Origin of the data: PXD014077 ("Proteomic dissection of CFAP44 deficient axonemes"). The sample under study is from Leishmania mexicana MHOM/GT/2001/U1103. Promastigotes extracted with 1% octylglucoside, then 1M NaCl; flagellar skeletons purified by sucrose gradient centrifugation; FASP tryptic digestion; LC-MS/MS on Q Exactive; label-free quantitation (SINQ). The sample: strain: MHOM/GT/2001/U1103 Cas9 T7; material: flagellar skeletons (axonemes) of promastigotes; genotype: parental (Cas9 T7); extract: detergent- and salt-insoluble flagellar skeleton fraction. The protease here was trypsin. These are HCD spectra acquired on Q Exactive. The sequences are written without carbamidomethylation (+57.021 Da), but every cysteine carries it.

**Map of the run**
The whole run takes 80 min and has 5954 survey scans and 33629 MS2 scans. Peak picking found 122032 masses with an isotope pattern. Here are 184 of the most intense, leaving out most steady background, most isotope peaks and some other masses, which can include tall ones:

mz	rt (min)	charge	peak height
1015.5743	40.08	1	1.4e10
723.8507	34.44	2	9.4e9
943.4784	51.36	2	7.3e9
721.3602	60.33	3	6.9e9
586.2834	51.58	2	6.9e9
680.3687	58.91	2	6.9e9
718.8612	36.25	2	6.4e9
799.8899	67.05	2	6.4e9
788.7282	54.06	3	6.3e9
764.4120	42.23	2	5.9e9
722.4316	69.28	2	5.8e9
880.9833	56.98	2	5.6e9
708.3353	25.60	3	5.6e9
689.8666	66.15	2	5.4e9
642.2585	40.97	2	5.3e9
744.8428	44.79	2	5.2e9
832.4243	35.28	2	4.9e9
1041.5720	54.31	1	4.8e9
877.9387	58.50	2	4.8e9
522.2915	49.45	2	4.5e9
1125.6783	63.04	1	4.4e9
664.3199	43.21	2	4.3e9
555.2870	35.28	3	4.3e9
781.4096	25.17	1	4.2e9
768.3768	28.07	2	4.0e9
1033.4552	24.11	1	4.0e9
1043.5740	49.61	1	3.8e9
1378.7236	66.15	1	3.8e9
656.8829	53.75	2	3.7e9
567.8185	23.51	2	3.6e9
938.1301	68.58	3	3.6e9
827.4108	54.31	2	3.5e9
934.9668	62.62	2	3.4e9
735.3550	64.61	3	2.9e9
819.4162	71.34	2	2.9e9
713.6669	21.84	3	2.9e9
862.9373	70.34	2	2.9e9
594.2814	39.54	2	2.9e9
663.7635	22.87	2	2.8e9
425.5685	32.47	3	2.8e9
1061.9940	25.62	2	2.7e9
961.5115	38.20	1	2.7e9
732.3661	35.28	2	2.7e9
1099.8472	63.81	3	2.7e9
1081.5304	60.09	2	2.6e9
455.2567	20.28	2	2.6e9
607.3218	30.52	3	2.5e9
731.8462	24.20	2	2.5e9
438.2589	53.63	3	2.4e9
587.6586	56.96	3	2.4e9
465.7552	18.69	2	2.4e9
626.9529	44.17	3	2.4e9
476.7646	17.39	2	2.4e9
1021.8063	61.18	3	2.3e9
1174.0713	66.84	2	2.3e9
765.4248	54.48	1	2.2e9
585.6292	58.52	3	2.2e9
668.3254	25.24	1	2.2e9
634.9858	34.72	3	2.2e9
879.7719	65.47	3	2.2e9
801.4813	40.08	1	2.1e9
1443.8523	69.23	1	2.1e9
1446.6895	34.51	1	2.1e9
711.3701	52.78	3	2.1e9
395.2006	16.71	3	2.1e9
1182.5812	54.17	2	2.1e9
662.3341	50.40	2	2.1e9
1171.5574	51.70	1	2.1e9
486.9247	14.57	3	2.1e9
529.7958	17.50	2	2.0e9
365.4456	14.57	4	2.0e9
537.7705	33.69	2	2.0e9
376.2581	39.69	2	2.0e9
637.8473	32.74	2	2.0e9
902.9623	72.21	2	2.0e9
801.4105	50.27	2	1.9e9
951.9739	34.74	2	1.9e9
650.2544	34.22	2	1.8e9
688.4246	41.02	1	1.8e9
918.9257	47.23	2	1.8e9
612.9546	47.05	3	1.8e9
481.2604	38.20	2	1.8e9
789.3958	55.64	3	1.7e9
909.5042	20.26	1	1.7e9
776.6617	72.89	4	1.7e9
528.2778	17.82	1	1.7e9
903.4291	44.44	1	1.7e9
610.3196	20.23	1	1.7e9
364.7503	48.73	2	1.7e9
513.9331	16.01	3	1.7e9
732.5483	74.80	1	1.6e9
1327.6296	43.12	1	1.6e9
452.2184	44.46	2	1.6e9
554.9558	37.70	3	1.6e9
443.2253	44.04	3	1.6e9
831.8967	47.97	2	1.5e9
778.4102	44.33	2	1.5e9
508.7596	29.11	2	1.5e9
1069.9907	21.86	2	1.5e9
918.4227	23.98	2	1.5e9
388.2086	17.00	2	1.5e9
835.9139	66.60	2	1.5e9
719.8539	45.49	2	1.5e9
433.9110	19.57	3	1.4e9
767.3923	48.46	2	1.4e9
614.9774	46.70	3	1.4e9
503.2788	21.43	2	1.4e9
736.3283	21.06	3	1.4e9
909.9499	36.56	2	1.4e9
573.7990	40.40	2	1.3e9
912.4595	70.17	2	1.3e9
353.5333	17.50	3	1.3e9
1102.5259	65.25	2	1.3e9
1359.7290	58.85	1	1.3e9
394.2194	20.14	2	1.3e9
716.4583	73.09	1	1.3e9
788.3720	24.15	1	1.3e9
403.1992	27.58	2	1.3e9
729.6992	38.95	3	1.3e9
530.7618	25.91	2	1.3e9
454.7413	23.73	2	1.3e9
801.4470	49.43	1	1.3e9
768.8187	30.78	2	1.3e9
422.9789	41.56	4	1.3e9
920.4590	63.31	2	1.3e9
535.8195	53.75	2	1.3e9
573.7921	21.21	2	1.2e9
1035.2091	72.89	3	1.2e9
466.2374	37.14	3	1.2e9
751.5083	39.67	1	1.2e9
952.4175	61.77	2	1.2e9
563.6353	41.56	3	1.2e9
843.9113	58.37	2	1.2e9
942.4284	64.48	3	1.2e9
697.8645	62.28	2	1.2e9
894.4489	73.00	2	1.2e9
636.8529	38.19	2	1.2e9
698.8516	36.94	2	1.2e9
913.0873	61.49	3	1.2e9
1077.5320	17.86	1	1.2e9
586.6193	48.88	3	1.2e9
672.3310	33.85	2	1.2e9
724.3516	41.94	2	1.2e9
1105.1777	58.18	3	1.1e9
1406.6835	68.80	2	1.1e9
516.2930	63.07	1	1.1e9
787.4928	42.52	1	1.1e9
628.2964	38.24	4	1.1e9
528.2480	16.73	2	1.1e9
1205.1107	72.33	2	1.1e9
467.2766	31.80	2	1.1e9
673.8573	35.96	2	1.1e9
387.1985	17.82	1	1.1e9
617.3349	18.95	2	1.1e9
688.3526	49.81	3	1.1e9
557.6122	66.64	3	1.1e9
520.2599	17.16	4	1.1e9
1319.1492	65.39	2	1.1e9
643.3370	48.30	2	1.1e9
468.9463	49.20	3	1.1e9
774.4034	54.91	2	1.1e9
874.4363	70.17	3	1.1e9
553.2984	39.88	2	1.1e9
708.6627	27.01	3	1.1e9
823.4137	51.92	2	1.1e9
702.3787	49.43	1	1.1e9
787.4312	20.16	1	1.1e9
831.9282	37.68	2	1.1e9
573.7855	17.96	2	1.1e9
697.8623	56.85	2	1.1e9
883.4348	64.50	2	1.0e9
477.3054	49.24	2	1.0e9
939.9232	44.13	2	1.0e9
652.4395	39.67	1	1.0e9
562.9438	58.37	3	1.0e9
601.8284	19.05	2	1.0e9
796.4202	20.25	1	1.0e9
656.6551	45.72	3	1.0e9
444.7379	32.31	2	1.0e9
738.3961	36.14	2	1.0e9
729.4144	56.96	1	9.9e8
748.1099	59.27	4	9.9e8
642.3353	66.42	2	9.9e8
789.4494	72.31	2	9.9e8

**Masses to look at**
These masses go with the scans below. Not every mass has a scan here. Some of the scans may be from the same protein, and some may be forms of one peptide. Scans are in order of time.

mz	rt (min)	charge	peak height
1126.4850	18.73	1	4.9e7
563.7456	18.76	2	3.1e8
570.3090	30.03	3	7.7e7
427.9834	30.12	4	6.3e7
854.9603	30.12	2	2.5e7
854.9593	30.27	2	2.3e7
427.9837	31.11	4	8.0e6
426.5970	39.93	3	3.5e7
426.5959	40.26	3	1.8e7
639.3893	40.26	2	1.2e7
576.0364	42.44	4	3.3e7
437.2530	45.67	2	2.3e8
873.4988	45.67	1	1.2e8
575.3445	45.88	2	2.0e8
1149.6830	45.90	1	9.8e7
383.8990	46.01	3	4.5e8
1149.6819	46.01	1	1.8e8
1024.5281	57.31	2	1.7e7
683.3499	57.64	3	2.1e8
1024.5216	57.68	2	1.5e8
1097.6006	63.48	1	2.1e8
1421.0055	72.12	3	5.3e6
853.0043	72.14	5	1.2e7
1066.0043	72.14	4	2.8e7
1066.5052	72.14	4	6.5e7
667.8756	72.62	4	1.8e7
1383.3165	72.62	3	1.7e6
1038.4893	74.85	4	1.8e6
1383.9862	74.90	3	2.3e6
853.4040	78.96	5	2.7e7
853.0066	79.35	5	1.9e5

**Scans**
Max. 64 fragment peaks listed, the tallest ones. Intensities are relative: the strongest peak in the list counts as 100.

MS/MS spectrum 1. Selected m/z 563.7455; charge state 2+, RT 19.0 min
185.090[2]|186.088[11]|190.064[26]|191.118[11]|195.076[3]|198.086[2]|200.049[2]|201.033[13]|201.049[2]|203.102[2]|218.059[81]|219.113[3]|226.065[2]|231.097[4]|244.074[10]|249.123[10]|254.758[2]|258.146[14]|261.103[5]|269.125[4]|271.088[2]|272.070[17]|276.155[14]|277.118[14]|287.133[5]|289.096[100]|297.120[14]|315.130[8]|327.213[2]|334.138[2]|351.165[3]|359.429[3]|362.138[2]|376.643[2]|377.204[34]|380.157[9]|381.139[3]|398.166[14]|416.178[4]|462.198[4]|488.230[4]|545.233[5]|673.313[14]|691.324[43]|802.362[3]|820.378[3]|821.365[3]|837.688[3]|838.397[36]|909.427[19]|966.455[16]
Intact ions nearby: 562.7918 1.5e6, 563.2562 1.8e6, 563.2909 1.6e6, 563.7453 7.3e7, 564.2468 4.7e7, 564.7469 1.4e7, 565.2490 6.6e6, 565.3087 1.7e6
Peak annotations: 276.155 y2 +EK; 377.204 y3 +T; 691.324 y6 +EGQ; 838.397 y7 +F; 909.427 y8 +A; 966.455 y9 +G; 218.059 b2 +CG; 289.096 b3 +A; 258.146 y2-H2O; 488.230 y4-NH3; 673.313 y6-H2O; 820.378 y7-H2O; 821.365 y7-NH3; 200.049 b2-H2O; 271.088 b3-H2O; 190.064 a2; 261.103 a3; 186.088 int GQ; 191.118 int AF-CO; 203.102 int TE-CO; 219.113 int AF; 231.097 int TE; 249.123 int FE-CO; 269.125 int GQT-H2O; 277.118 int FE; 287.133 int GQT; 297.120 int EGQ-H2O; 315.130 int EGQ; 334.138 int FEG; 416.178 int EGQT; 462.198 int FEGQ
Sequence: CGAFEGQTEK
Chance of being right: 0.99
Competing matches: none in contention
Protein: C2 domain-containing protein (LMXM_14_1440, E9APZ2)

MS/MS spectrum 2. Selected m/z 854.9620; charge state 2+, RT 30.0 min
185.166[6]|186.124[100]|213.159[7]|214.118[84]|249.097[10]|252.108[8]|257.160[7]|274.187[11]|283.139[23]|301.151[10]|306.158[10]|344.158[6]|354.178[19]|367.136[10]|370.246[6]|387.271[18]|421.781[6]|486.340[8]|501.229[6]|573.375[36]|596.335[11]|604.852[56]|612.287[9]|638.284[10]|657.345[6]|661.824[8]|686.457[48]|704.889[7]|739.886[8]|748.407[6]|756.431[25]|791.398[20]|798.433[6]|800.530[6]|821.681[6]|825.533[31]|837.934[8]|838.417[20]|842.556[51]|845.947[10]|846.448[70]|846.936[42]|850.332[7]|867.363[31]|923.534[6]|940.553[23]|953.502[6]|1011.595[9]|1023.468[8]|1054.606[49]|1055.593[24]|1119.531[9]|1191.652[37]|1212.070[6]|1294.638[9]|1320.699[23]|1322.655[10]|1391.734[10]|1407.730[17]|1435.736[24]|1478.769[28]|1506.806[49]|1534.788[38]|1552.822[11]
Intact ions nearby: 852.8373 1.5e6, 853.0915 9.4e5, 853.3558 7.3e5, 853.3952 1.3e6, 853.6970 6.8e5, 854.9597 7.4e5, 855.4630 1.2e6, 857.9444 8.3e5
Peak annotations: 274.187 y2 +VR; 387.271 y3 +I; 486.340 y4 +V; 573.375 y5 +S; 686.457 y6 +I; 842.556 y7 +R; 421.781 y7^2+; 604.852 y10^2+ +HND; 704.889 y12^2+ +AE; 748.407 y13^2+ +S; 214.118 b2 +NV; 301.151 b3 +S; 501.229 b5 +AE; 638.284 b6 +H; 867.363 b8 +ND; 1023.468 b9 +R; 612.287 b11^2+ +IS; 1322.655 b12 +V; 661.824 b12^2+; 1435.736 b13 +I; 1534.788 b14 +V; 257.160 y2-NH3; 370.246 y3-NH3; 825.533 y7-NH3; 940.553 y8-NH3; 1054.606 y9-NH3; 1191.652 y10-NH3; 596.335 y10-NH3^2+; 1320.699 y11-NH3; 1391.734 y12-NH3; 1478.769 y13-NH3; 739.886 y13-NH3^2+; 283.139 b3-H2O; 354.178 b4-H2O; 850.332 b8-NH3; 1119.531 b10-NH3; 186.124 a2; 1407.730 a13; 1506.806 a14; 845.947 p-H2O^2+; 846.448 p-NH3^2+; 185.166 int VI-CO; 213.159 int VI; 252.108 int HN; 367.136 int HND
Sequence: NVSAEHNDRISVIVR
Chance of being right: 0.99
Competing matches: none in contention
Protein: C2 domain-containing protein (LMXM_14_1440, E9APZ2)

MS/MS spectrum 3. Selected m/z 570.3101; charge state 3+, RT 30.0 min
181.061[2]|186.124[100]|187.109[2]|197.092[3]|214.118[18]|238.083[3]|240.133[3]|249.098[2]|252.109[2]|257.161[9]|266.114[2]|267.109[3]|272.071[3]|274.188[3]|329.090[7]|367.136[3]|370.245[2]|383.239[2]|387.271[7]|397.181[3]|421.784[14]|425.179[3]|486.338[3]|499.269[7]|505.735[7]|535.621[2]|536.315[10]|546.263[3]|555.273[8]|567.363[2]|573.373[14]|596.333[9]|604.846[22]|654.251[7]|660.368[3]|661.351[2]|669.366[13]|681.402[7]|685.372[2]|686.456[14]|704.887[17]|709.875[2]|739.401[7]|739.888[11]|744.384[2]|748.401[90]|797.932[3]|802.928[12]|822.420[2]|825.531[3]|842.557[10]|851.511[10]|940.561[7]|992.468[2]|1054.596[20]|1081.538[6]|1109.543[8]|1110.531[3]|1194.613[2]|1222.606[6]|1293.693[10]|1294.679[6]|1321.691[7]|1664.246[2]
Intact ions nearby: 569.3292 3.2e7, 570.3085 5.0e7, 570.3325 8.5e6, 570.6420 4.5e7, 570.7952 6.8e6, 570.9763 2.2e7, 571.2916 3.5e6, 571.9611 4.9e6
Same neutral mass as scan 2, in a different charge state and at about the same time. Shared peaks include scan 2's y4, y5, y6, y7, y7^2+, y10^2+, y12^2+ and y13^2+.
Peak annotations: 274.188 y2 +VR; 387.271 y3 +I; 486.338 y4 +V; 573.373 y5 +S; 686.456 y6 +I; 842.557 y7 +R; 421.784 y7^2+; 536.315 y9^2+ +ND; 604.846 y10^2+ +H; 669.366 y11^2+ +E; 704.887 y12^2+ +A; 748.401 y13^2+ +S; 499.269 y13^3+; 797.932 y14^2+ +V; 214.118 b2 +NV; 257.161 y2-NH3; 370.245 y3-NH3; 825.531 y7-NH3; 940.561 y8-NH3; 1054.596 y9-NH3; 596.333 y10-NH3^2+; 660.368 y11-H2O^2+; 739.401 y13-H2O^2+; 739.888 y13-NH3^2+; 197.092 b2-NH3; 425.179 b8-H2O^2+; 186.124 a2; 187.109 int VS; 249.098 int EH-H2O; 252.109 int HN; 267.109 int EH; 367.136 int HND
Sequence: NVSAEHNDRISVIVR
Chance of being right: 0.99
Competing matches: none in contention
Protein: C2 domain-containing protein (LMXM_14_1440, E9APZ2)
Likely also present: ECGINALHVK/2 at m/z 570.80, with 383.239 y3; 567.363 y5; 681.402 y6; 851.511 y8

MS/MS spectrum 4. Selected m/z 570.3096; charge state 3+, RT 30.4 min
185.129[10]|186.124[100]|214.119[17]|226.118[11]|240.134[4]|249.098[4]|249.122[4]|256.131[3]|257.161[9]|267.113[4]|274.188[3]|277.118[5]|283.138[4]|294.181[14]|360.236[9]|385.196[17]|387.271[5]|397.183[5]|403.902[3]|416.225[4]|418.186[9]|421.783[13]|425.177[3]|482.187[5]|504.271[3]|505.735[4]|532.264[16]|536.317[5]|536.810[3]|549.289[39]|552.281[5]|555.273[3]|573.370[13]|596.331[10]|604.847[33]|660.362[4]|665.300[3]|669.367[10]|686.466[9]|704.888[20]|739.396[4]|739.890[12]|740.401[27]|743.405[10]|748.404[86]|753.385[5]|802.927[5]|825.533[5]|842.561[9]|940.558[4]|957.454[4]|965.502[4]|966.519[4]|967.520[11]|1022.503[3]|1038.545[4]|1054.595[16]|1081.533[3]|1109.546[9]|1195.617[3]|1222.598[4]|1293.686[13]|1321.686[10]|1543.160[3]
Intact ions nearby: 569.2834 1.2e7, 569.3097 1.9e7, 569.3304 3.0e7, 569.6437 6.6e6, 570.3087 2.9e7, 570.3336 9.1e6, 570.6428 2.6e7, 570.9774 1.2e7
The same precursor as scan 3 and at about the same time. The peaks in common include that scan's y5, y7, y7^2+, y9^2+, y10^2+, y11^2+, y12^2+ and y13^2+.
Peak annotations: 274.188 y2 +VR; 387.271 y3 +I; 573.370 y5 +SV; 842.561 y7 +RI; 421.783 y7^2+; 536.317 y9^2+ +ND; 604.847 y10^2+ +H; 669.367 y11^2+ +E; 704.888 y12^2+ +A; 748.404 y13^2+ +S; 214.119 b2 +NV; 257.161 y2-NH3; 825.533 y7-NH3; 940.558 y8-NH3; 1054.595 y9-NH3; 596.331 y10-NH3^2+; 660.362 y11-H2O^2+; 739.396 y13-H2O^2+; 739.890 y13-NH3^2+; 283.138 b3-H2O; 425.177 b8-H2O^2+; 186.124 a2
Sequence: NVSAEHNDRISVIVR
Chance of being right: 0.99
Competing matches: none in contention
Protein: C2 domain-containing protein (LMXM_14_1440, E9APZ2)

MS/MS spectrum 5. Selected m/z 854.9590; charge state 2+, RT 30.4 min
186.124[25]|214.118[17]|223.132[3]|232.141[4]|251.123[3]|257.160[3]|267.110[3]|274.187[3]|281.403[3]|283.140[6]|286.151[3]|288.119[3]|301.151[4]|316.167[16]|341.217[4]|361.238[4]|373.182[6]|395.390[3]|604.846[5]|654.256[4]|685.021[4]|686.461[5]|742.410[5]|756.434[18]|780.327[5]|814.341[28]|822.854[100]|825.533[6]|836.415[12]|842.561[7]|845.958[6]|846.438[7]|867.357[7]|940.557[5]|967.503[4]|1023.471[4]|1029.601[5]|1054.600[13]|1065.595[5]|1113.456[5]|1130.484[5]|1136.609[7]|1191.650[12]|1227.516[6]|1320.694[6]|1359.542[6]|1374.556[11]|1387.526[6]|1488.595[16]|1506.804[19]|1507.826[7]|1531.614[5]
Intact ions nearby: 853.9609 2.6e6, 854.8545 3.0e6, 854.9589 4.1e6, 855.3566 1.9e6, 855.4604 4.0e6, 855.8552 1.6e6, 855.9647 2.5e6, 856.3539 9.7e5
The same neutral mass as scan 4, in a different charge state and at about the same time. The peaks in common include scan 4's b2, y2, y7 and y10^2+.
Peak annotations: 274.187 y2 +VR; 686.461 y6; 842.561 y7 +R; 604.846 y10^2+ +HND; 214.118 b2 +NV; 301.151 b3 +S; 867.357 b8; 257.160 y2-NH3; 825.533 y7-NH3; 940.557 y8-NH3; 1054.600 y9-NH3; 1191.650 y10-NH3; 1320.694 y11-NH3; 283.140 b3-H2O; 186.124 a2; 845.958 p-H2O^2+; 846.438 p-NH3^2+; 288.119 int SAE
Sequence: NVSAEHNDRISVIVR
Chance of being right: 0.90
Competing matches: none in contention
Protein: C2 domain-containing protein (LMXM_14_1440, E9APZ2)

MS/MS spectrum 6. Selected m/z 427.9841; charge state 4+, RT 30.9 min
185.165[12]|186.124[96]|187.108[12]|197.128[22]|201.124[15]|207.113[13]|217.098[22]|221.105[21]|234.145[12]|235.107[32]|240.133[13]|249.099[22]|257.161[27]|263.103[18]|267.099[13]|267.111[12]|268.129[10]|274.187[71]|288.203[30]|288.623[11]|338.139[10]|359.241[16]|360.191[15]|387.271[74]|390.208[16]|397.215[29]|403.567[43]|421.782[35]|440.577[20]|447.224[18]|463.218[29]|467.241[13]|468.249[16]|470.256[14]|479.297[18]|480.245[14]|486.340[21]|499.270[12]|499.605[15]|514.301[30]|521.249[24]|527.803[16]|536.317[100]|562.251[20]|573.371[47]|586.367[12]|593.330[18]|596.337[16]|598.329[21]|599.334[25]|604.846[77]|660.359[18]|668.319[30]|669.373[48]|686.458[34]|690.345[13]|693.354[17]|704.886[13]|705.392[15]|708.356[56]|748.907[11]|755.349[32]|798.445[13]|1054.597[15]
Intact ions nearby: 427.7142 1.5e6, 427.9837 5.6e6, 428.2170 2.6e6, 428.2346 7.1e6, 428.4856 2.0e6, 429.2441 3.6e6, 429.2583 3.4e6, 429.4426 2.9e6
Same neutral mass as scan 4, in a different charge state. The peaks in common include scan 4's y2, y3, y5, y7^2+, y9^2+, y10^2+, y11^2+ and y12^2+.
Peak annotations: 274.187 y2 +VR; 387.271 y3 +I; 486.340 y4 +V; 573.371 y5 +S; 686.458 y6 +I; 421.782 y7^2+ +R; 479.297 y8^2+ +D; 536.317 y9^2+ +N; 604.846 y10^2+ +H; 403.567 y10^3+; 669.373 y11^2+ +E; 704.886 y12^2+ +A; 470.256 y12^3+; 499.270 y13^3+ +S; 257.161 y2-NH3; 1054.597 y9-NH3; 527.803 y9-NH3^2+; 596.337 y10-NH3^2+; 660.359 y11-H2O^2+; 186.124 a2; 187.108 int VS; 201.124 int IS; 249.099 int EH-H2O; 267.111 int EH; 499.605 y13^3+ iso1; 705.392 y12^2+ iso1
Sequence: NVSAEHNDRISVIVR
Chance of being right: 0.99
Competing matches: none in contention
Protein: C2 domain-containing protein (LMXM_14_1440, E9APZ2)

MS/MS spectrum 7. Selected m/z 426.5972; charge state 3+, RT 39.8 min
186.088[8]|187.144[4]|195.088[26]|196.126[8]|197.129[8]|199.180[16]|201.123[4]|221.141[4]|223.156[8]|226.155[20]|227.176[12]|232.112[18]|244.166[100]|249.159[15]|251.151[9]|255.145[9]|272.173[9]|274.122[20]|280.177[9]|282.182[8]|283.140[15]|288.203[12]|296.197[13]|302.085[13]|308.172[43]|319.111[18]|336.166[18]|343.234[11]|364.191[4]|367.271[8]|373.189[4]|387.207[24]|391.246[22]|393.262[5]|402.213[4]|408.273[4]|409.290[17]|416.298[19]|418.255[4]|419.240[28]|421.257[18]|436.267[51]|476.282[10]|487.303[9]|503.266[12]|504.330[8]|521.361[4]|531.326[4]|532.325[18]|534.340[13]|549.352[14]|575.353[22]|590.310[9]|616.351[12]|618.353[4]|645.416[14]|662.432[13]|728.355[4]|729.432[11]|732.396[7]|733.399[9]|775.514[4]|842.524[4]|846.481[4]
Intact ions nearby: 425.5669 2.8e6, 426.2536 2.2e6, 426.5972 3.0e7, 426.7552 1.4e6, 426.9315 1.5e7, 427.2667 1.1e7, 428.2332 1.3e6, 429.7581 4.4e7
Peak annotations: 244.166 y2 +PK; 343.234 y3 +V; 503.266 y4 +C; 616.351 y5 +I; 729.432 y6 +L; 842.524 y7 +I; 436.267 b4; 549.352 b5 +I; 662.432 b6 +L; 775.514 b7 +I; 226.155 y2-H2O; 282.182 b3-NH3; 418.255 b4-H2O; 419.240 b4-NH3; 532.325 b5-NH3; 645.416 b6-NH3; 408.273 a4; 308.172 int LGH; 373.189 int ICV; 387.207 int LIC; 421.257 int LGHI
Sequence: KLGHILICVPK
Chance of being right: 0.99
Competing matches: none in contention
Protein: C2 domain-containing protein (LMXM_14_1440, E9APZ2)
Likely also present: FPGQLNSDLRK/3 at m/z 425.57, with 416.298 y3; 531.326 y4; 618.353 y5; 732.396 y6

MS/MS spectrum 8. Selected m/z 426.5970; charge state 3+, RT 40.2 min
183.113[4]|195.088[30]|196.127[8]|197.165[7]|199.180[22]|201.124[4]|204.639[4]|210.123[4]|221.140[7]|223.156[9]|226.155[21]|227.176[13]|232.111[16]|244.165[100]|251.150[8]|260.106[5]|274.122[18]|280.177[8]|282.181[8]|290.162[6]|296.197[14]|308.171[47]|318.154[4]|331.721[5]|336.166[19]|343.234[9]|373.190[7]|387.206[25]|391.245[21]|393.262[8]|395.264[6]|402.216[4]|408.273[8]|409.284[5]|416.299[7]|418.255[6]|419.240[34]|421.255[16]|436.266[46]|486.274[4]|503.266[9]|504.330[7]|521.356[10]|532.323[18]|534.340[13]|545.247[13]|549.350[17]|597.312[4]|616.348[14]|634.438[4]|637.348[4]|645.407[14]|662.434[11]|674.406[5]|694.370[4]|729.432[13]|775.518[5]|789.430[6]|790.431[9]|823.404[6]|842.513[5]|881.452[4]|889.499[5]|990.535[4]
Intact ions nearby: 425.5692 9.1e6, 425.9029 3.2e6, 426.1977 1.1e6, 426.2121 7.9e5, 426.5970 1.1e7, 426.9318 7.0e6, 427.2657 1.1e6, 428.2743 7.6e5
Same precursor as scan 7 and at about the same time. Shared peaks include that scan's b6, b7, y2, y3, y4, y5, y6 and y7.
Peak annotations: 244.165 y2 +PK; 343.234 y3 +V; 503.266 y4 +C; 616.348 y5 +I; 729.432 y6 +L; 842.513 y7 +I; 436.266 b4; 549.350 b5 +I; 662.434 b6 +L; 331.721 b6^2+; 775.518 b7 +I; 226.155 y2-H2O; 282.181 b3-NH3; 418.255 b4-H2O; 419.240 b4-NH3; 210.123 b4-NH3^2+; 532.323 b5-NH3; 645.407 b6-NH3; 408.273 a4; 521.356 a5; 634.438 a6; 308.171 int LGH; 373.190 int ICV; 387.206 int LIC; 421.255 int LGHI; 486.274 int LICV
Sequence: KLGHILICVPK
Chance of being right: 0.99
Competing matches: none in contention
Protein: C2 domain-containing protein (LMXM_14_1440, E9APZ2)

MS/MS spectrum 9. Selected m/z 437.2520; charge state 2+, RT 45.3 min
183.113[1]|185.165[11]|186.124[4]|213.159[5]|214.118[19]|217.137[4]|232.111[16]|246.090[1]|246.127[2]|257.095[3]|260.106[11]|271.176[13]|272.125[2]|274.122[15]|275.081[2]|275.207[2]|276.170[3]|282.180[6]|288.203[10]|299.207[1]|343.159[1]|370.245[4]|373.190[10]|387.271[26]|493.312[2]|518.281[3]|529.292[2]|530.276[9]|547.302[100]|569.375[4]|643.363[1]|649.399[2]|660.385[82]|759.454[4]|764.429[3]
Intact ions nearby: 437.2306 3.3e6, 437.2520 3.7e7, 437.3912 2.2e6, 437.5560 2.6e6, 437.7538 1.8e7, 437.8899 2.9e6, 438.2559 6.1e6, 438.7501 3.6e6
Peak annotations: 288.203 y2 +LR; 387.271 y3 +V; 547.302 y4 +C; 660.385 y5 +L; 759.454 y6 +V; 214.118 b3 +GGV; 271.176 y2-NH3; 370.245 y3-NH3; 529.292 y4-H2O; 530.276 y4-NH3; 643.363 y5-NH3; 186.124 a3; 185.165 int VL-CO; 213.159 int VL; 232.111 int CV-CO; 246.127 int LC-CO; 260.106 int CV; 274.122 int LC; 373.190 int VLC
Sequence: GGVLCVLR
Chance of being right: 0.99
Competing matches: none in contention
Protein: C2 domain-containing protein (LMXM_14_1440, E9APZ2)

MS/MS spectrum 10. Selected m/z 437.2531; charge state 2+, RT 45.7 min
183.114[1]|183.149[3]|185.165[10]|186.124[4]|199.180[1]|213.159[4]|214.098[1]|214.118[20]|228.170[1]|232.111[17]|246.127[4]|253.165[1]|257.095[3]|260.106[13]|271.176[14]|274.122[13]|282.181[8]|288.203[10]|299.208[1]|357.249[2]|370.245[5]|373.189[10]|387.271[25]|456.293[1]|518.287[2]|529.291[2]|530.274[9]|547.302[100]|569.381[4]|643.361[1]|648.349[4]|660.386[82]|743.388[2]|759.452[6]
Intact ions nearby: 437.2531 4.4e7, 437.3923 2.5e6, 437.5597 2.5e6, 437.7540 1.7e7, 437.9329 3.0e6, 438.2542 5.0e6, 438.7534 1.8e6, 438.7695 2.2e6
The same precursor as scan 9 and at about the same time. The peaks in common include that scan's b3, y2, y3, y4, y5 and y6.
Peak annotations: 288.203 y2 +LR; 387.271 y3 +V; 547.302 y4 +C; 660.386 y5 +L; 759.452 y6 +V; 214.118 b3 +GGV; 271.176 y2-NH3; 370.245 y3-NH3; 529.291 y4-H2O; 530.274 y4-NH3; 643.361 y5-NH3; 186.124 a3; 185.165 int VL-CO; 213.159 int VL; 232.111 int CV-CO; 246.127 int LC-CO; 260.106 int CV; 274.122 int LC; 373.189 int VLC
Sequence: GGVLCVLR
Chance of being right: 0.99
Competing matches: none in contention
Protein: C2 domain-containing protein (LMXM_14_1440, E9APZ2)

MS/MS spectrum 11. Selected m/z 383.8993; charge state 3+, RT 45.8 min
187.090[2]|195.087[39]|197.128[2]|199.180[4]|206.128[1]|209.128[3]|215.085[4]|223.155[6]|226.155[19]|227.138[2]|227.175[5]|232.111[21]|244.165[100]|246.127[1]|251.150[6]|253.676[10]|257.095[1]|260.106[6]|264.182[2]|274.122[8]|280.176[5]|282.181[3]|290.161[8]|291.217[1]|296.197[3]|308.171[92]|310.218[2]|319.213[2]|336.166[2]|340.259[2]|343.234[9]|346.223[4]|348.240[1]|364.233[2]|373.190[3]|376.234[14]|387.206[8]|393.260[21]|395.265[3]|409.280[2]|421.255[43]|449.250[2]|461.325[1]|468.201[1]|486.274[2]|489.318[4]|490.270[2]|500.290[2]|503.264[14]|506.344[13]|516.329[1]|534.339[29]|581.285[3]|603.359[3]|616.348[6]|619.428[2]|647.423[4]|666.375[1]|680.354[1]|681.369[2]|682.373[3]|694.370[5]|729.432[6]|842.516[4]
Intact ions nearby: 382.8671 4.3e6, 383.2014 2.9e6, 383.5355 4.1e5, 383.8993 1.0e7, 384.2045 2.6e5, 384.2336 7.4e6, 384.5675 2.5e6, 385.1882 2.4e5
Compared with scan 8, the neutral mass is about 128.09 Da lighter. Shared peaks include that scan's y2, y3, y4, y5, y6 and y7. Moved by the same mass: that scan's b4 to 308.171 (b3 here), b5 to 421.255 (b4 here), b6 to 534.339 (b5 here), b7 to 647.423 (b6 here).
Peak annotations: 244.165 y2 +PK; 343.234 y3 +V; 503.264 y4 +C; 616.348 y5 +I; 729.432 y6 +L; 842.516 y7 +I; 308.171 b3 +LGH; 421.255 b4 +I; 534.339 b5 +L; 647.423 b6 +I; 226.155 y2-H2O; 227.138 y2-NH3; 290.161 b3-H2O; 516.329 b5-H2O; 280.176 a3; 393.260 a4; 506.344 a5; 619.428 a6; 195.087 int GH; 197.128 int VP; 199.180 int IL-CO; 223.155 int HI-CO; 227.175 int IL; 232.111 int CV-CO; 246.127 int IC-CO; 251.150 int HI; 260.106 int CV; 274.122 int IC; 340.259 int ILI; 364.233 int HIL; 373.190 int ICV; 387.206 int LIC; 486.274 int LICV; 500.290 int ILIC
Sequence: LGHILICVPK
Chance of being right: 0.99
Competing matches: none in contention
Protein: C2 domain-containing protein (LMXM_14_1440, E9APZ2)

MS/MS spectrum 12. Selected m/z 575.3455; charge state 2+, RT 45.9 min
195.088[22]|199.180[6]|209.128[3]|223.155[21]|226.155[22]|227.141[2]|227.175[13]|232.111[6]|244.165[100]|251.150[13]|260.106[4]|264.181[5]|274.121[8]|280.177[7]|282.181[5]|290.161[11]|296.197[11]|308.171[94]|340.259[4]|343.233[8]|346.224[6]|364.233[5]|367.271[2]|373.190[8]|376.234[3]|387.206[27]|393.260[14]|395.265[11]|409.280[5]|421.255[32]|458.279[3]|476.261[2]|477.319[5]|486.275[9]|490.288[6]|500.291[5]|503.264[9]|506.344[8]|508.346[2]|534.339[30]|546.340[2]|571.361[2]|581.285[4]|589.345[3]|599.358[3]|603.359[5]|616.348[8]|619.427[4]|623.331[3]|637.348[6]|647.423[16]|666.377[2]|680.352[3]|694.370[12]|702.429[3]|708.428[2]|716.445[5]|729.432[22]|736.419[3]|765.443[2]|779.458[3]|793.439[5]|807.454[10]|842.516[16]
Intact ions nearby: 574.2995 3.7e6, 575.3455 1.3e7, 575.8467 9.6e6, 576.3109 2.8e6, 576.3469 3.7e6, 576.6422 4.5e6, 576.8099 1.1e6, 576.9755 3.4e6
Same neutral mass as scan 11, at another charge and at about the same time. Recurring here: scan 11's b5, b6, y2, y3, y4, y5, y6 and y7.
Peak annotations: 244.165 y2 +PK; 343.233 y3 +V; 503.264 y4 +C; 616.348 y5 +I; 729.432 y6 +L; 842.516 y7 +I; 490.288 y8^2+ +H; 308.171 b3 +LGH; 421.255 b4 +I; 534.339 b5 +L; 647.423 b6 +I; 807.454 b7 +C; 226.155 y2-H2O; 227.141 y2-NH3; 290.161 b3-H2O; 280.177 a3; 393.260 a4; 506.344 a5; 619.427 a6; 779.458 a7; 195.088 int GH; 199.180 int IL-CO; 223.155 int HI-CO; 227.175 int IL; 232.111 int CV-CO; 251.150 int HI; 260.106 int CV; 274.121 int IC; 340.259 int ILI; 364.233 int HIL; 373.190 int ICV; 387.206 int LIC; 477.319 int HILI; 486.275 int LICV; 500.291 int ILIC
Sequence: LGHILICVPK
Chance of being right: 0.99
Competing matches: none in contention
Protein: C2 domain-containing protein (LMXM_14_1440, E9APZ2)

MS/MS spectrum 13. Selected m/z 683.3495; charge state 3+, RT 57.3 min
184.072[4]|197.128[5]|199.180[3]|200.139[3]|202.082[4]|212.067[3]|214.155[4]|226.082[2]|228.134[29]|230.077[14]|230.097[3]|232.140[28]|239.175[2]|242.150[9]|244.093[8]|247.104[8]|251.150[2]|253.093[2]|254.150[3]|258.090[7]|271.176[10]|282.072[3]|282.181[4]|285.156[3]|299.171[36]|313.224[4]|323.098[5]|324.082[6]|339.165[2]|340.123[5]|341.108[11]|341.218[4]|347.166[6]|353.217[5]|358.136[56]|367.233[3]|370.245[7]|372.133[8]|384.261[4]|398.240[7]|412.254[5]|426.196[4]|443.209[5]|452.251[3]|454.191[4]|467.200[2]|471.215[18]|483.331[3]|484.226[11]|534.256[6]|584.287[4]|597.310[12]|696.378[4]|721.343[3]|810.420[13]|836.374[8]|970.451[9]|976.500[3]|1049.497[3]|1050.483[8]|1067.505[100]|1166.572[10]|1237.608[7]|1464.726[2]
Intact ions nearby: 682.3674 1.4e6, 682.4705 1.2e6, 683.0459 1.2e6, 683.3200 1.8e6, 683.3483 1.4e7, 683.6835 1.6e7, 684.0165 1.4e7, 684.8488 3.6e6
Peak annotations: 232.140 y2 +GR; 347.166 y3 +D; 484.226 y4 +H; 597.310 y5 +L; 696.378 y6 +V; 810.420 y7 +N; 970.451 y8 +C; 1067.505 y9 +P; 534.256 y9^2+; 1166.572 y10 +V; 1237.608 y11 +A; 1464.726 y14 +GGL; 230.077 b2 +ND; 358.136 b3 +Q; 471.215 b4 +L; 467.200 y4-NH3; 1049.497 y9-H2O; 1050.483 y9-NH3; 212.067 b2-H2O; 340.123 b3-H2O; 341.108 b3-NH3; 454.191 b4-NH3; 202.082 a2; 197.128 int VP; 214.155 int QL-CO; 228.134 int IGG; 230.097 int PC-CO; 242.150 int QL; 244.093 int DQ; 251.150 int LH; 253.093 int HD; 258.090 int PC; 299.171 int GGLA; 341.218 int LIGG; 372.133 int PCN; 412.254 int QLIG; 584.287 int PCNVL; 721.343 int PCNVLH
Sequence: NDQLIGGLAVPCNVLHDGR
Chance of being right: 0.99
Competing matches: none in contention
Protein: C2 domain-containing protein (LMXM_14_1440, E9APZ2)

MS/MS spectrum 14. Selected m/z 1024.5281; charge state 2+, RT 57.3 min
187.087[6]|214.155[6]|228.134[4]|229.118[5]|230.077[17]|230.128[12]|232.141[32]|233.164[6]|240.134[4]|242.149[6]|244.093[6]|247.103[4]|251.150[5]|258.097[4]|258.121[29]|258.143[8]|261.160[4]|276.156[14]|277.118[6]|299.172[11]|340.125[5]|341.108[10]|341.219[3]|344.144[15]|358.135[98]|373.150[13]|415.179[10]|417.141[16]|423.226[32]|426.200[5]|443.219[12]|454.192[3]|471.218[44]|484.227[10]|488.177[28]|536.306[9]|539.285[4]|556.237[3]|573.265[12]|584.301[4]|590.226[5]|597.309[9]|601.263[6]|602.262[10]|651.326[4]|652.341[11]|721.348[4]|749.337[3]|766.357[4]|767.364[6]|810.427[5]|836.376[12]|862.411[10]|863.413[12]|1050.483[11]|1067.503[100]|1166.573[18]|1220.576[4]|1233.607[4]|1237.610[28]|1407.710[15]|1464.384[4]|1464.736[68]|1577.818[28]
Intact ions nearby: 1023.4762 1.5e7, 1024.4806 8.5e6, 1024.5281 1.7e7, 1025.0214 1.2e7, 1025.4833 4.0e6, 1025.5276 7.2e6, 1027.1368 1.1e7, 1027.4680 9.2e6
The same neutral mass as scan 13, in a different charge state and at about the same time. Recurring here: scan 13's y2, y4, y5, y7, y9, y10, y11 and y14.
Peak annotations: 232.141 y2 +GR; 484.227 y4 +HD; 597.309 y5 +L; 810.427 y7 +NV; 1067.503 y9 +PC; 1166.573 y10 +V; 1237.610 y11 +A; 1407.710 y13 +GL; 1464.736 y14 +G; 1577.818 y15 +I; 230.077 b2 +ND; 358.135 b3 +Q; 471.218 b4 +L; 584.301 b5 +I; 1050.483 y9-NH3; 1220.576 y11-NH3; 340.125 b3-H2O; 341.108 b3-NH3; 454.192 b4-NH3; 214.155 int QL-CO; 228.134 int IGG; 242.149 int QL; 244.093 int DQ; 251.150 int LH; 299.172 int GGLA; 341.219 int LIGG; 721.348 int PCNVLH
Sequence: NDQLIGGLAVPCNVLHDGR
Chance of being right: 0.90
Competing matches: none in contention
Protein: C2 domain-containing protein (LMXM_14_1440, E9APZ2)

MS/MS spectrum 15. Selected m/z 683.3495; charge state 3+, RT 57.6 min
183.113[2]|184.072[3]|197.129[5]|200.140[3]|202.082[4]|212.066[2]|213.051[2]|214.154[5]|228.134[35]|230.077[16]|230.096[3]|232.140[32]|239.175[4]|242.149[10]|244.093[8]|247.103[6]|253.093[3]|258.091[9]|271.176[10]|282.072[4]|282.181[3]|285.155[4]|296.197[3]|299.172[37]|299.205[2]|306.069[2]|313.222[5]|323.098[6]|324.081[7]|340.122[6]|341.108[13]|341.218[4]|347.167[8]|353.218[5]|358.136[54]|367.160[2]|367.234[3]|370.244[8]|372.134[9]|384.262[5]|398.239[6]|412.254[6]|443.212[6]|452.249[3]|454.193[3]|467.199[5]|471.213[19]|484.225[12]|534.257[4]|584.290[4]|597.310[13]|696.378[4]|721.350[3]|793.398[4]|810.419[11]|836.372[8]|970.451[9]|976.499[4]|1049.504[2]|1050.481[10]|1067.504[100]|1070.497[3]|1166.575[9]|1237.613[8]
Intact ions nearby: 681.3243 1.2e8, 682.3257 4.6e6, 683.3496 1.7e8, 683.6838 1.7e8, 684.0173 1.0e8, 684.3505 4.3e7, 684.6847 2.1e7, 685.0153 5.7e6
Same precursor as scan 13 and at about the same time. The peaks in common include scan 13's y5, y6, y7, y8, y9, y9^2+, y10 and y11.
Peak annotations: 232.140 y2 +GR; 347.167 y3 +D; 484.225 y4 +H; 597.310 y5 +L; 696.378 y6 +V; 810.419 y7 +N; 970.451 y8 +C; 1067.504 y9 +P; 534.257 y9^2+; 1166.575 y10 +V; 1237.613 y11 +A; 230.077 b2 +ND; 358.136 b3 +Q; 467.199 y4-NH3; 793.398 y7-NH3; 1050.481 y9-NH3; 212.066 b2-H2O; 213.051 b2-NH3; 340.122 b3-H2O; 341.108 b3-NH3; 454.193 b4-NH3; 202.082 a2; 197.129 int VP; 214.154 int QL-CO; 228.134 int IGG; 230.096 int PC-CO; 242.149 int QL; 244.093 int DQ; 253.093 int HD; 258.091 int PC; 299.172 int GGLA; 341.218 int LIGG; 372.134 int PCN; 412.254 int QLIG; 584.290 int PCNVL
Sequence: NDQLIGGLAVPCNVLHDGR
Chance of being right: 0.99
Competing matches: none in contention
Protein: C2 domain-containing protein (LMXM_14_1440, E9APZ2)

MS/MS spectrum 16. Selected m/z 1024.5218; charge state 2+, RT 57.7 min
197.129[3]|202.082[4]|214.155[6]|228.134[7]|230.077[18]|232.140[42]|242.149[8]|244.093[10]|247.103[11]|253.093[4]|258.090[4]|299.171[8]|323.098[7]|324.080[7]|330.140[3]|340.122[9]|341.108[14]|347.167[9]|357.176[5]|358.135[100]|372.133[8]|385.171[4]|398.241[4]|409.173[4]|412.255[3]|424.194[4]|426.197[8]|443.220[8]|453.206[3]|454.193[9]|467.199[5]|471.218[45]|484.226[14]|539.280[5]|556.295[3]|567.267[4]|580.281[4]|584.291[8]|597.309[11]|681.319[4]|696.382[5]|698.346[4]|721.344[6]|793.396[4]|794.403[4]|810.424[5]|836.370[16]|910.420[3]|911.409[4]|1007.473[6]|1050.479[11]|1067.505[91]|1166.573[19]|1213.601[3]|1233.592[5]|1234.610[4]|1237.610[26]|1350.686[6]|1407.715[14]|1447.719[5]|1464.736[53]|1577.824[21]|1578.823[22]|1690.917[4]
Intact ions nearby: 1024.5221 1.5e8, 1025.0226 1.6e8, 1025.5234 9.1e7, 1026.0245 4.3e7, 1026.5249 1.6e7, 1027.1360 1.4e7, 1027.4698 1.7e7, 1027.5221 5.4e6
The same neutral mass as scan 13, in a different charge state and at about the same time. The peaks in common include scan 13's y4, y5, y6, y7, y9, y10, y11 and y14.
Peak annotations: 232.140 y2 +GR; 347.167 y3 +D; 484.226 y4 +H; 597.309 y5 +L; 696.382 y6 +V; 810.424 y7 +N; 1067.505 y9 +PC; 1166.573 y10 +V; 1237.610 y11 +A; 1350.686 y12 +L; 1407.715 y13 +G; 1464.736 y14 +G; 1577.824 y15 +I; 1690.917 y16 +L; 230.077 b2 +ND; 358.135 b3 +Q; 471.218 b4 +L; 698.346 b7 +IGG; 467.199 y4-NH3; 580.281 y5-NH3; 793.396 y7-NH3; 1050.479 y9-NH3; 1447.719 y14-NH3; 340.122 b3-H2O; 341.108 b3-NH3; 453.206 b4-H2O; 454.193 b4-NH3; 681.319 b7-NH3; 794.403 b8-NH3; 202.082 a2; 330.140 a3; 197.129 int VP; 214.155 int QL-CO; 228.134 int IGG; 242.149 int QL; 244.093 int DQ; 253.093 int HD; 258.090 int PC; 299.171 int GGLA; 357.176 int DQL; 372.133 int PCN; 412.255 int QLIG; 721.344 int PCNVLH; 1578.823 y15 iso1
Sequence: NDQLIGGLAVPCNVLHDGR
Chance of being right: 0.99
Competing matches: none in contention
Protein: C2 domain-containing protein (LMXM_14_1440, E9APZ2)

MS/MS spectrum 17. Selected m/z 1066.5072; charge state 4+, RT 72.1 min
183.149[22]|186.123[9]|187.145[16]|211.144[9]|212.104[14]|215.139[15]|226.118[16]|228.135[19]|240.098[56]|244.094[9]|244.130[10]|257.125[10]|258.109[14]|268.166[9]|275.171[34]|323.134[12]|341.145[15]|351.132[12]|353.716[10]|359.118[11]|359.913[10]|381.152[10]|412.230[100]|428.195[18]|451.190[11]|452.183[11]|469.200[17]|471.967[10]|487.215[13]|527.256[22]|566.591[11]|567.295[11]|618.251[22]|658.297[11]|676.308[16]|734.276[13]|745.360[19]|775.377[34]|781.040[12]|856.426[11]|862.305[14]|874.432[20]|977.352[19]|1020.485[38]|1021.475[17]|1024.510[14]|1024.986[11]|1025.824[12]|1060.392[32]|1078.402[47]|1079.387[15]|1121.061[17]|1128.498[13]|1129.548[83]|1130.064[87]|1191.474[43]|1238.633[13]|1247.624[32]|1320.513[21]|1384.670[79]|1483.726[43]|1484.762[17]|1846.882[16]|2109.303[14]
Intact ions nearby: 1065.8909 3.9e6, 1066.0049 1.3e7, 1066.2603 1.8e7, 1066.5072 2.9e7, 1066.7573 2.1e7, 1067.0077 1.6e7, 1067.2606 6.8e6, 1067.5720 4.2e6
Peak annotations: 275.171 y3 +GAK; 412.230 y4 +H; 527.256 y5 +D; 745.360 y7 +FA; 1020.485 y9 +FQ; 567.295 y10^2+ +L; 1247.624 y11 +N; 1384.670 y12 +H; 1483.726 y13 +V; 1024.510 y18^2+; 1129.548 y20^2+ +PL; 244.094 b3 +GAD; 359.118 b4 +D; 487.215 b5 +K; 618.251 b6 +M; 977.352 b9 +DED; 1078.402 b10 +T; 1191.474 b11 +I; 1320.513 b12 +E; 856.426 y15-H2O^2+; 1121.061 y20-NH3^2+; 469.200 b5-H2O; 1060.392 b10-H2O; 183.149 int PL-CO; 187.145 int TI-CO; 211.144 int PL; 215.139 int TI; 228.135 int LN; 240.098 int EQ-H2O; 244.130 int DK; 257.125 int QQ; 258.109 int EQ; 268.166 int PLG; 381.152 int ADHG; 428.195 int PLGC; 676.308 int PLGCTF
Sequence: GADDKMDEDTIEQQTLNVPLGCTFVVHNLFQFADHGAK as its M+2 isotope
Chance of being right: 0.85
Competing matches: GADDKMDEDTIEQQTLN(deam)VPLGCTFVVHNLFQFADHGAK as its M+1 isotope (confidence 0.05)
The 1 Da shift has two readings: isotope or deamidation.
Protein: C2 domain-containing protein (LMXM_14_1440, E9APZ2)

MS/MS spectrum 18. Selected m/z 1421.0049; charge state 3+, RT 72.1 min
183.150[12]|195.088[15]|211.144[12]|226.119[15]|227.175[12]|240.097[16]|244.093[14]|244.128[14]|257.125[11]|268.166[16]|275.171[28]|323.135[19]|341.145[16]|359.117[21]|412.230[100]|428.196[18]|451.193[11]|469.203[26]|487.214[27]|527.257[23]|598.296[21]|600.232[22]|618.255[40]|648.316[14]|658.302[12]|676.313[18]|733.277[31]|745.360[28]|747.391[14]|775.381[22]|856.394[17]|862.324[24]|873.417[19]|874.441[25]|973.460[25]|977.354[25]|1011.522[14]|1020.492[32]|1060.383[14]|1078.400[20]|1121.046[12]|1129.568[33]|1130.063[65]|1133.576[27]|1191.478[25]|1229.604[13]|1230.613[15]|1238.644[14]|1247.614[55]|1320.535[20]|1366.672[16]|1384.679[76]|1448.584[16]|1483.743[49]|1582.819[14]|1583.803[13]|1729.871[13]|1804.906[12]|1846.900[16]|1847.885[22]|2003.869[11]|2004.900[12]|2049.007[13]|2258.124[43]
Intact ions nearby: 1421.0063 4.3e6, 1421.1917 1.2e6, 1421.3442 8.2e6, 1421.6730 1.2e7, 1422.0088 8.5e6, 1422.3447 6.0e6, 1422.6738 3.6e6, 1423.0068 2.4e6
Peak annotations: 275.171 y3 +GAK; 412.230 y4 +H; 527.257 y5 +D; 598.296 y6 +A; 745.360 y7 +F; 873.417 y8 +Q; 1020.492 y9 +F; 1133.576 y10 +L; 1247.614 y11 +N; 1384.679 y12 +H; 1483.743 y13 +V; 1582.819 y14 +V; 1729.871 y15 +F; 2258.124 y20; 1129.568 y20^2+; 244.093 b3 +GAD; 359.117 b4 +D; 487.214 b5 +K; 618.255 b6 +M; 733.277 b7 +D; 862.324 b8 +E; 977.354 b9 +D; 1078.400 b10 +T; 1191.478 b11 +I; 1320.535 b12 +E; 1448.584 b13 +Q; 2003.869 b18; 856.394 y8-NH3; 1229.604 y11-H2O; 1366.672 y12-H2O; 1121.046 y20-NH3^2+; 1583.803 y28-NH3^2+; 469.203 b5-H2O; 1060.383 b10-H2O; 183.150 int PL-CO; 195.088 int HG; 211.144 int PL; 244.128 int DK; 257.125 int QQ; 268.166 int PLG; 428.196 int PLGC; 676.313 int PLGCTF; 1130.063 y20^2+ iso1; 1230.613 y11-H2O iso1
Sequence: GADDKMDEDTIEQQTLNVPLGCTFVVHNLFQFADHGAK
Chance of being right: 0.99
Competing matches: none in contention
Protein: C2 domain-containing protein (LMXM_14_1440, E9APZ2)

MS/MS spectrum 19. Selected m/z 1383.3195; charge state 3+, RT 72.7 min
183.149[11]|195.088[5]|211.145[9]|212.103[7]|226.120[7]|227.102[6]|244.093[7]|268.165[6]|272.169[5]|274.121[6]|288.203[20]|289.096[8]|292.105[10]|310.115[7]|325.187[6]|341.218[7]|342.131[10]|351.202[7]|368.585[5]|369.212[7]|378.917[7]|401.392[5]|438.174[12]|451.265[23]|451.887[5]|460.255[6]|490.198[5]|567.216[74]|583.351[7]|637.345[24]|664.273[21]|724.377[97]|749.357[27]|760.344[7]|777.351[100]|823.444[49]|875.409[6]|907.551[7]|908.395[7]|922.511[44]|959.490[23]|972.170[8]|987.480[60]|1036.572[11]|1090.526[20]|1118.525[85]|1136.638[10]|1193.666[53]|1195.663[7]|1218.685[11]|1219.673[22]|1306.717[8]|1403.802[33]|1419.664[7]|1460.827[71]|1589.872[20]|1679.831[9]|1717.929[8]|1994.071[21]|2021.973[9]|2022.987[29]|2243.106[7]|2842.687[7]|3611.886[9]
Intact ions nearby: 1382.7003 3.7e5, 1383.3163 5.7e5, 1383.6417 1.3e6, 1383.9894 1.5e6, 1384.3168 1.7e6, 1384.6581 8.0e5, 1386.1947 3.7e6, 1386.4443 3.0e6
Peak annotations: 288.203 y2 +LR; 451.265 y3 +Y; 637.345 y4 +W; 724.377 y5 +S; 823.444 y6 +V; 922.511 y7 +V; 1136.638 y9 +TI; 1193.666 y10 +G; 1403.802 y12 +PL; 1460.827 y13 +G; 1589.872 y14 +E; 1717.929 y15 +Q; 195.088 b2 +HG; 310.115 b3 +D; 438.174 b4 +Q; 567.216 b5 +E; 664.273 b6 +P; 777.351 b7 +L; 987.480 b9 +PI; 1118.525 b10 +M; 292.105 b3-H2O; 749.357 a7; 959.490 a9; 1090.526 a10; 183.149 int PL-CO; 211.145 int PL; 227.102 int EP; 244.093 int DQ; 268.165 int GPL; 274.121 int SW; 289.096 int CQ; 325.187 int GPLG; 342.131 int PED; 369.212 int PLGT
Sequence: HGDQEPLPIMPEDSMQTGYGSCQEGPLGTIVVSWYLR
Chance of being right: 0.99
Competing matches: none in contention
Protein: C2 domain-containing protein (LMXM_14_1440, E9APZ2)

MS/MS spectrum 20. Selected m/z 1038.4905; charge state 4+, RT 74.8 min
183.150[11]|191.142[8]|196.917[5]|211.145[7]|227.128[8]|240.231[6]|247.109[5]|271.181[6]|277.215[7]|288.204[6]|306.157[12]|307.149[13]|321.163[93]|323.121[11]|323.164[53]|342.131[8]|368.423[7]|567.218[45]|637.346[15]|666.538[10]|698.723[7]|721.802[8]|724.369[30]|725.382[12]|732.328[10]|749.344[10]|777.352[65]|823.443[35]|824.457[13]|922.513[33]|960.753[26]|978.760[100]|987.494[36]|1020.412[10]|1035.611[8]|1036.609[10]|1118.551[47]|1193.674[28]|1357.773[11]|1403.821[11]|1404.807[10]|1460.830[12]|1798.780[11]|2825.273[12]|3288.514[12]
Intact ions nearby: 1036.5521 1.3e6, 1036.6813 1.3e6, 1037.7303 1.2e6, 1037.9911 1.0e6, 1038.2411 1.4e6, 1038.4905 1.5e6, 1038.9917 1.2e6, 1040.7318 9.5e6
Peak annotations: 288.204 y2 +LR; 637.346 y4 +WY; 724.369 y5 +S; 823.443 y6 +V; 922.513 y7 +V; 1035.611 y8 +I; 1193.674 y10 +GT; 1403.821 y12 +PL; 1460.830 y13 +G; 567.218 b5; 777.352 b7 +PL; 987.494 b9 +PI; 1118.551 b10 +M; 271.181 y2-NH3; 183.150 int PL-CO; 211.145 int PL; 342.131 int PED; 1036.609 y8 iso1
Sequence: HGDQEPLPIMPEDSMQTGYGSCQEGPLGTIVVSWYLR as its M+3 isotope
Chance of being right: 0.85
Competing matches: something else (confidence 0.15)
Protein: C2 domain-containing protein (LMXM_14_1440, E9APZ2)

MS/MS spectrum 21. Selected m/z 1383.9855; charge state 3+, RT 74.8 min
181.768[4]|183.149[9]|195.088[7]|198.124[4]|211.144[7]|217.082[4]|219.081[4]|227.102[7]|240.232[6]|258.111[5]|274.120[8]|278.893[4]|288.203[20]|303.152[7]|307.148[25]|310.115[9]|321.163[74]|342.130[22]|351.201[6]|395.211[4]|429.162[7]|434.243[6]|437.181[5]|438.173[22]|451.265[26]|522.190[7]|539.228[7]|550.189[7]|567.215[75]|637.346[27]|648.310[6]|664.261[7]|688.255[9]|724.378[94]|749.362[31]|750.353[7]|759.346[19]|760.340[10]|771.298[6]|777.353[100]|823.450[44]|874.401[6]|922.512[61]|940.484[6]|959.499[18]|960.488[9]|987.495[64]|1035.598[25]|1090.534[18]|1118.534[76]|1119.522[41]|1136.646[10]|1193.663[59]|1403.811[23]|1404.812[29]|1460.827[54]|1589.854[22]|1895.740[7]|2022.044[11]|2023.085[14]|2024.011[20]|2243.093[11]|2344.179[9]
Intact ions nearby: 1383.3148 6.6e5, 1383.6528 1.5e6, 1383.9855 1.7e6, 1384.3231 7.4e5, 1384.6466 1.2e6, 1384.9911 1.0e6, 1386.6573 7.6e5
Peak annotations: 288.203 y2 +LR; 451.265 y3 +Y; 637.346 y4 +W; 724.378 y5 +S; 823.450 y6 +V; 922.512 y7 +V; 1035.598 y8 +I; 1136.646 y9 +T; 1193.663 y10 +G; 1403.811 y12 +PL; 1460.827 y13 +G; 1589.854 y14 +E; 195.088 b2 +HG; 310.115 b3 +D; 438.173 b4 +Q; 567.215 b5 +E; 664.261 b6 +P; 777.353 b7 +L; 874.401 b8 +P; 987.495 b9 +I; 1118.534 b10 +M; 434.243 y3-NH3; 550.189 b5-NH3; 759.346 b7-H2O; 749.362 a7; 959.499 a9; 1090.534 a10; 183.149 int PL-CO; 211.144 int PL; 219.081 int SM; 227.102 int EP; 258.111 int QE; 274.120 int SW; 342.130 int PED; 429.162 int PEDS; 437.181 int SWY; 1404.812 y12 iso1
Sequence: HGDQEPLPIMPEDSMQTGYGSCQEGPLGTIVVSWYLR as its M+2 isotope
Chance of being right: 0.95
Competing matches: none in contention
Protein: C2 domain-containing protein (LMXM_14_1440, E9APZ2)

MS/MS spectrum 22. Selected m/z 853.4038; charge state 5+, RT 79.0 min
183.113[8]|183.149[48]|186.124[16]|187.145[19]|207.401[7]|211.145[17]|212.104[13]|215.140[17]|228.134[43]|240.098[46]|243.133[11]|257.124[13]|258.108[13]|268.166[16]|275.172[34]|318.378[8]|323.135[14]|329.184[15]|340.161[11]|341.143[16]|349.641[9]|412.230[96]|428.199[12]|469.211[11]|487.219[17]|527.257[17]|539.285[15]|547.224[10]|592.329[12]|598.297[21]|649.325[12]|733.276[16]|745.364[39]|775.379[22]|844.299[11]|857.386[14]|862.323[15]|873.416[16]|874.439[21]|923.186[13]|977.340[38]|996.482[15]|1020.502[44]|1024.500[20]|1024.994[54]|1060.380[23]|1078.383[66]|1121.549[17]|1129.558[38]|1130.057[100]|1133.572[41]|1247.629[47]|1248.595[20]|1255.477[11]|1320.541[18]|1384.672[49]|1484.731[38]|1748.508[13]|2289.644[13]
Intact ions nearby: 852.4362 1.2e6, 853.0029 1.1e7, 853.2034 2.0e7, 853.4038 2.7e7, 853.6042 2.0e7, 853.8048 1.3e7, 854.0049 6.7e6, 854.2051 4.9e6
Peak annotations: 275.172 y3 +GAK; 412.230 y4 +H; 527.257 y5 +D; 598.297 y6 +A; 745.364 y7 +F; 873.416 y8 +Q; 1020.502 y9 +F; 1133.572 y10 +L; 1248.595 y11 +N(deam); 1484.731 y13 +VH; 996.482 y17^2+; 1024.994 y18^2+ +G; 1130.057 y20^2+ +PL; 1024.500 y27^3+; 487.219 b5; 733.276 b7 +MD; 862.323 b8 +E; 977.340 b9 +D; 1078.383 b10 +T; 1320.541 b12 +IE; 1121.549 y20-NH3^2+; 469.211 b5-H2O; 844.299 b8-H2O; 1060.380 b10-H2O; 183.149 int PL-CO; 187.145 int TI-CO; 211.145 int PL; 215.140 int TI; 228.134 int LN; 240.098 int EQ-H2O; 243.133 int IE; 257.124 int QQ; 258.108 int EQ; 268.166 int PLG; 329.184 int TLN; 428.199 int PLGC
Sequence: GADDKMDEDTIEQQTLNVPLGCTFVVHN(deam)LFQFADHGAK as its M+1 isotope
Chance of being right: 0.70
Competing matches: GADDKMDEDTIEQQTLN(deam)VPLGCTFVVHNLFQFADHGAK as its M+1 isotope (confidence 0.05); GADDKMDEDTIEQQTLNVPLGCTFVVHNLFQFADHGAK as its M+2 isotope (confidence 0.05); something else (confidence 0.20)
The 1 Da shift has two readings: isotope or deamidation.
Protein: C2 domain-containing protein (LMXM_14_1440, E9APZ2)

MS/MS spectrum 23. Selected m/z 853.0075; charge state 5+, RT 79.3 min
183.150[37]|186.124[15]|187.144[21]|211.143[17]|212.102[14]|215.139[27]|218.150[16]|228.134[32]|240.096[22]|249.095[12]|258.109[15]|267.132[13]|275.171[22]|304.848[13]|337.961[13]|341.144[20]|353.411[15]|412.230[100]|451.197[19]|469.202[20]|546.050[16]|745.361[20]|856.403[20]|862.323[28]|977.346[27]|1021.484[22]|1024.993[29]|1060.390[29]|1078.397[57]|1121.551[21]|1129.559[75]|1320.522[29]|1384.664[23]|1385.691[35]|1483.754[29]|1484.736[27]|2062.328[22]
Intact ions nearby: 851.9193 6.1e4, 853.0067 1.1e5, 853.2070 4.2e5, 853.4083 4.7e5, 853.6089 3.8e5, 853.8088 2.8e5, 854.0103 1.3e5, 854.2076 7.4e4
Same neutral mass as scan 18, in a different charge state, but 7 min later. The peaks in common include that scan's b10, b12, y3, y4, y7, y12, y13 and y20^2+.
Peak annotations: 218.150 y2 +AK; 275.171 y3 +G; 412.230 y4 +H; 745.361 y7 +FAD; 1384.664 y12; 1483.754 y13 +V; 1129.559 y20^2+; 862.323 b8; 977.346 b9 +D; 1078.397 b10 +T; 1320.522 b12 +IE; 469.202 b5-H2O; 1060.390 b10-H2O; 183.150 int PL-CO; 187.144 int TI-CO; 211.143 int PL; 215.139 int TI; 228.134 int LN; 240.096 int EQ-H2O; 258.109 int EQ
Sequence: GADDKMDEDTIEQQTLNVPLGCTFVVHNLFQFADHGAK
Chance of being right: 0.90
Competing matches: none in contention
Protein: C2 domain-containing protein (LMXM_14_1440, E9APZ2)

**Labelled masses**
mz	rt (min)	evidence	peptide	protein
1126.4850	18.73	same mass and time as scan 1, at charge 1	CGAFEGQTEK	C2 domain-containing protein (E9APZ2)
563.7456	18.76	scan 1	CGAFEGQTEK	C2 domain-containing protein (E9APZ2)
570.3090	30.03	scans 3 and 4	NVSAEHNDRISVIVR	C2 domain-containing protein (E9APZ2)
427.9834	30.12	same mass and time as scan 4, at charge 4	NVSAEHNDRISVIVR	C2 domain-containing protein (E9APZ2)
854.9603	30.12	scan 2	NVSAEHNDRISVIVR	C2 domain-containing protein (E9APZ2)
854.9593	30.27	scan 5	NVSAEHNDRISVIVR	C2 domain-containing protein (E9APZ2)
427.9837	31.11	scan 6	NVSAEHNDRISVIVR	C2 domain-containing protein (E9APZ2)
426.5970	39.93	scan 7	KLGHILICVPK	C2 domain-containing protein (E9APZ2)
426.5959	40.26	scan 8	KLGHILICVPK	C2 domain-containing protein (E9APZ2)
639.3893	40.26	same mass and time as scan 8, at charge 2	KLGHILICVPK	C2 domain-containing protein (E9APZ2)
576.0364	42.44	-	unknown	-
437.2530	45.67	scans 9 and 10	GGVLCVLR	C2 domain-containing protein (E9APZ2)
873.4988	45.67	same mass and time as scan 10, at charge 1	GGVLCVLR	C2 domain-containing protein (E9APZ2)
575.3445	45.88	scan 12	LGHILICVPK	C2 domain-containing protein (E9APZ2)
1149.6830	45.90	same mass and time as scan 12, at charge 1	LGHILICVPK	C2 domain-containing protein (E9APZ2)
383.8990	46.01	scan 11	LGHILICVPK	C2 domain-containing protein (E9APZ2)
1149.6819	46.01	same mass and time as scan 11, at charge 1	LGHILICVPK	C2 domain-containing protein (E9APZ2)
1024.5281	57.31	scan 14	NDQLIGGLAVPCNVLHDGR	C2 domain-containing protein (E9APZ2)
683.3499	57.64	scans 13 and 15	NDQLIGGLAVPCNVLHDGR	C2 domain-containing protein (E9APZ2)
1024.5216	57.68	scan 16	NDQLIGGLAVPCNVLHDGR	C2 domain-containing protein (E9APZ2)
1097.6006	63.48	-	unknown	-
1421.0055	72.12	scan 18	GADDKMDEDTIEQQTLNVPLGCTFVVHNLFQFADHGAK	C2 domain-containing protein (E9APZ2)
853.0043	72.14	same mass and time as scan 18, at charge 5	GADDKMDEDTIEQQTLNVPLGCTFVVHNLFQFADHGAK	C2 domain-containing protein (E9APZ2)
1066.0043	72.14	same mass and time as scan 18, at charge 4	GADDKMDEDTIEQQTLNVPLGCTFVVHNLFQFADHGAK	C2 domain-containing protein (E9APZ2)
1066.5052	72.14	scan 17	GADDKMDEDTIEQQTLNVPLGCTFVVHNLFQFADHGAK as its M+2 isotope	C2 domain-containing protein (E9APZ2)
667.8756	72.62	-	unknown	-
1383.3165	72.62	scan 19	HGDQEPLPIMPEDSMQTGYGSCQEGPLGTIVVSWYLR	C2 domain-containing protein (E9APZ2)
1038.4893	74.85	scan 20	HGDQEPLPIMPEDSMQTGYGSCQEGPLGTIVVSWYLR as its M+3 isotope	C2 domain-containing protein (E9APZ2)
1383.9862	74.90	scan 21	HGDQEPLPIMPEDSMQTGYGSCQEGPLGTIVVSWYLR as its M+2 isotope	C2 domain-containing protein (E9APZ2)
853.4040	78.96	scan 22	GADDKMDEDTIEQQTLNVPLGCTFVVHN(deam)LFQFADHGAK as its M+1 isotope (uncertain)	C2 domain-containing protein (E9APZ2)
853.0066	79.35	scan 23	GADDKMDEDTIEQQTLNVPLGCTFVVHNLFQFADHGAK	C2 domain-containing protein (E9APZ2)

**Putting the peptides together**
- Scans 1, 2, 3, 4, 5, 6, 7, 8, 9, 10, 11, 12, 13, 14, 15, 16, 17, 18, 19, 20, 21, 22 and 23: 8 peptides of C2 domain-containing protein (LMXM_14_1440, E9APZ2). These scans cover residues 111-135, 174-267, 271-278 and 327-337 of its 966 residues.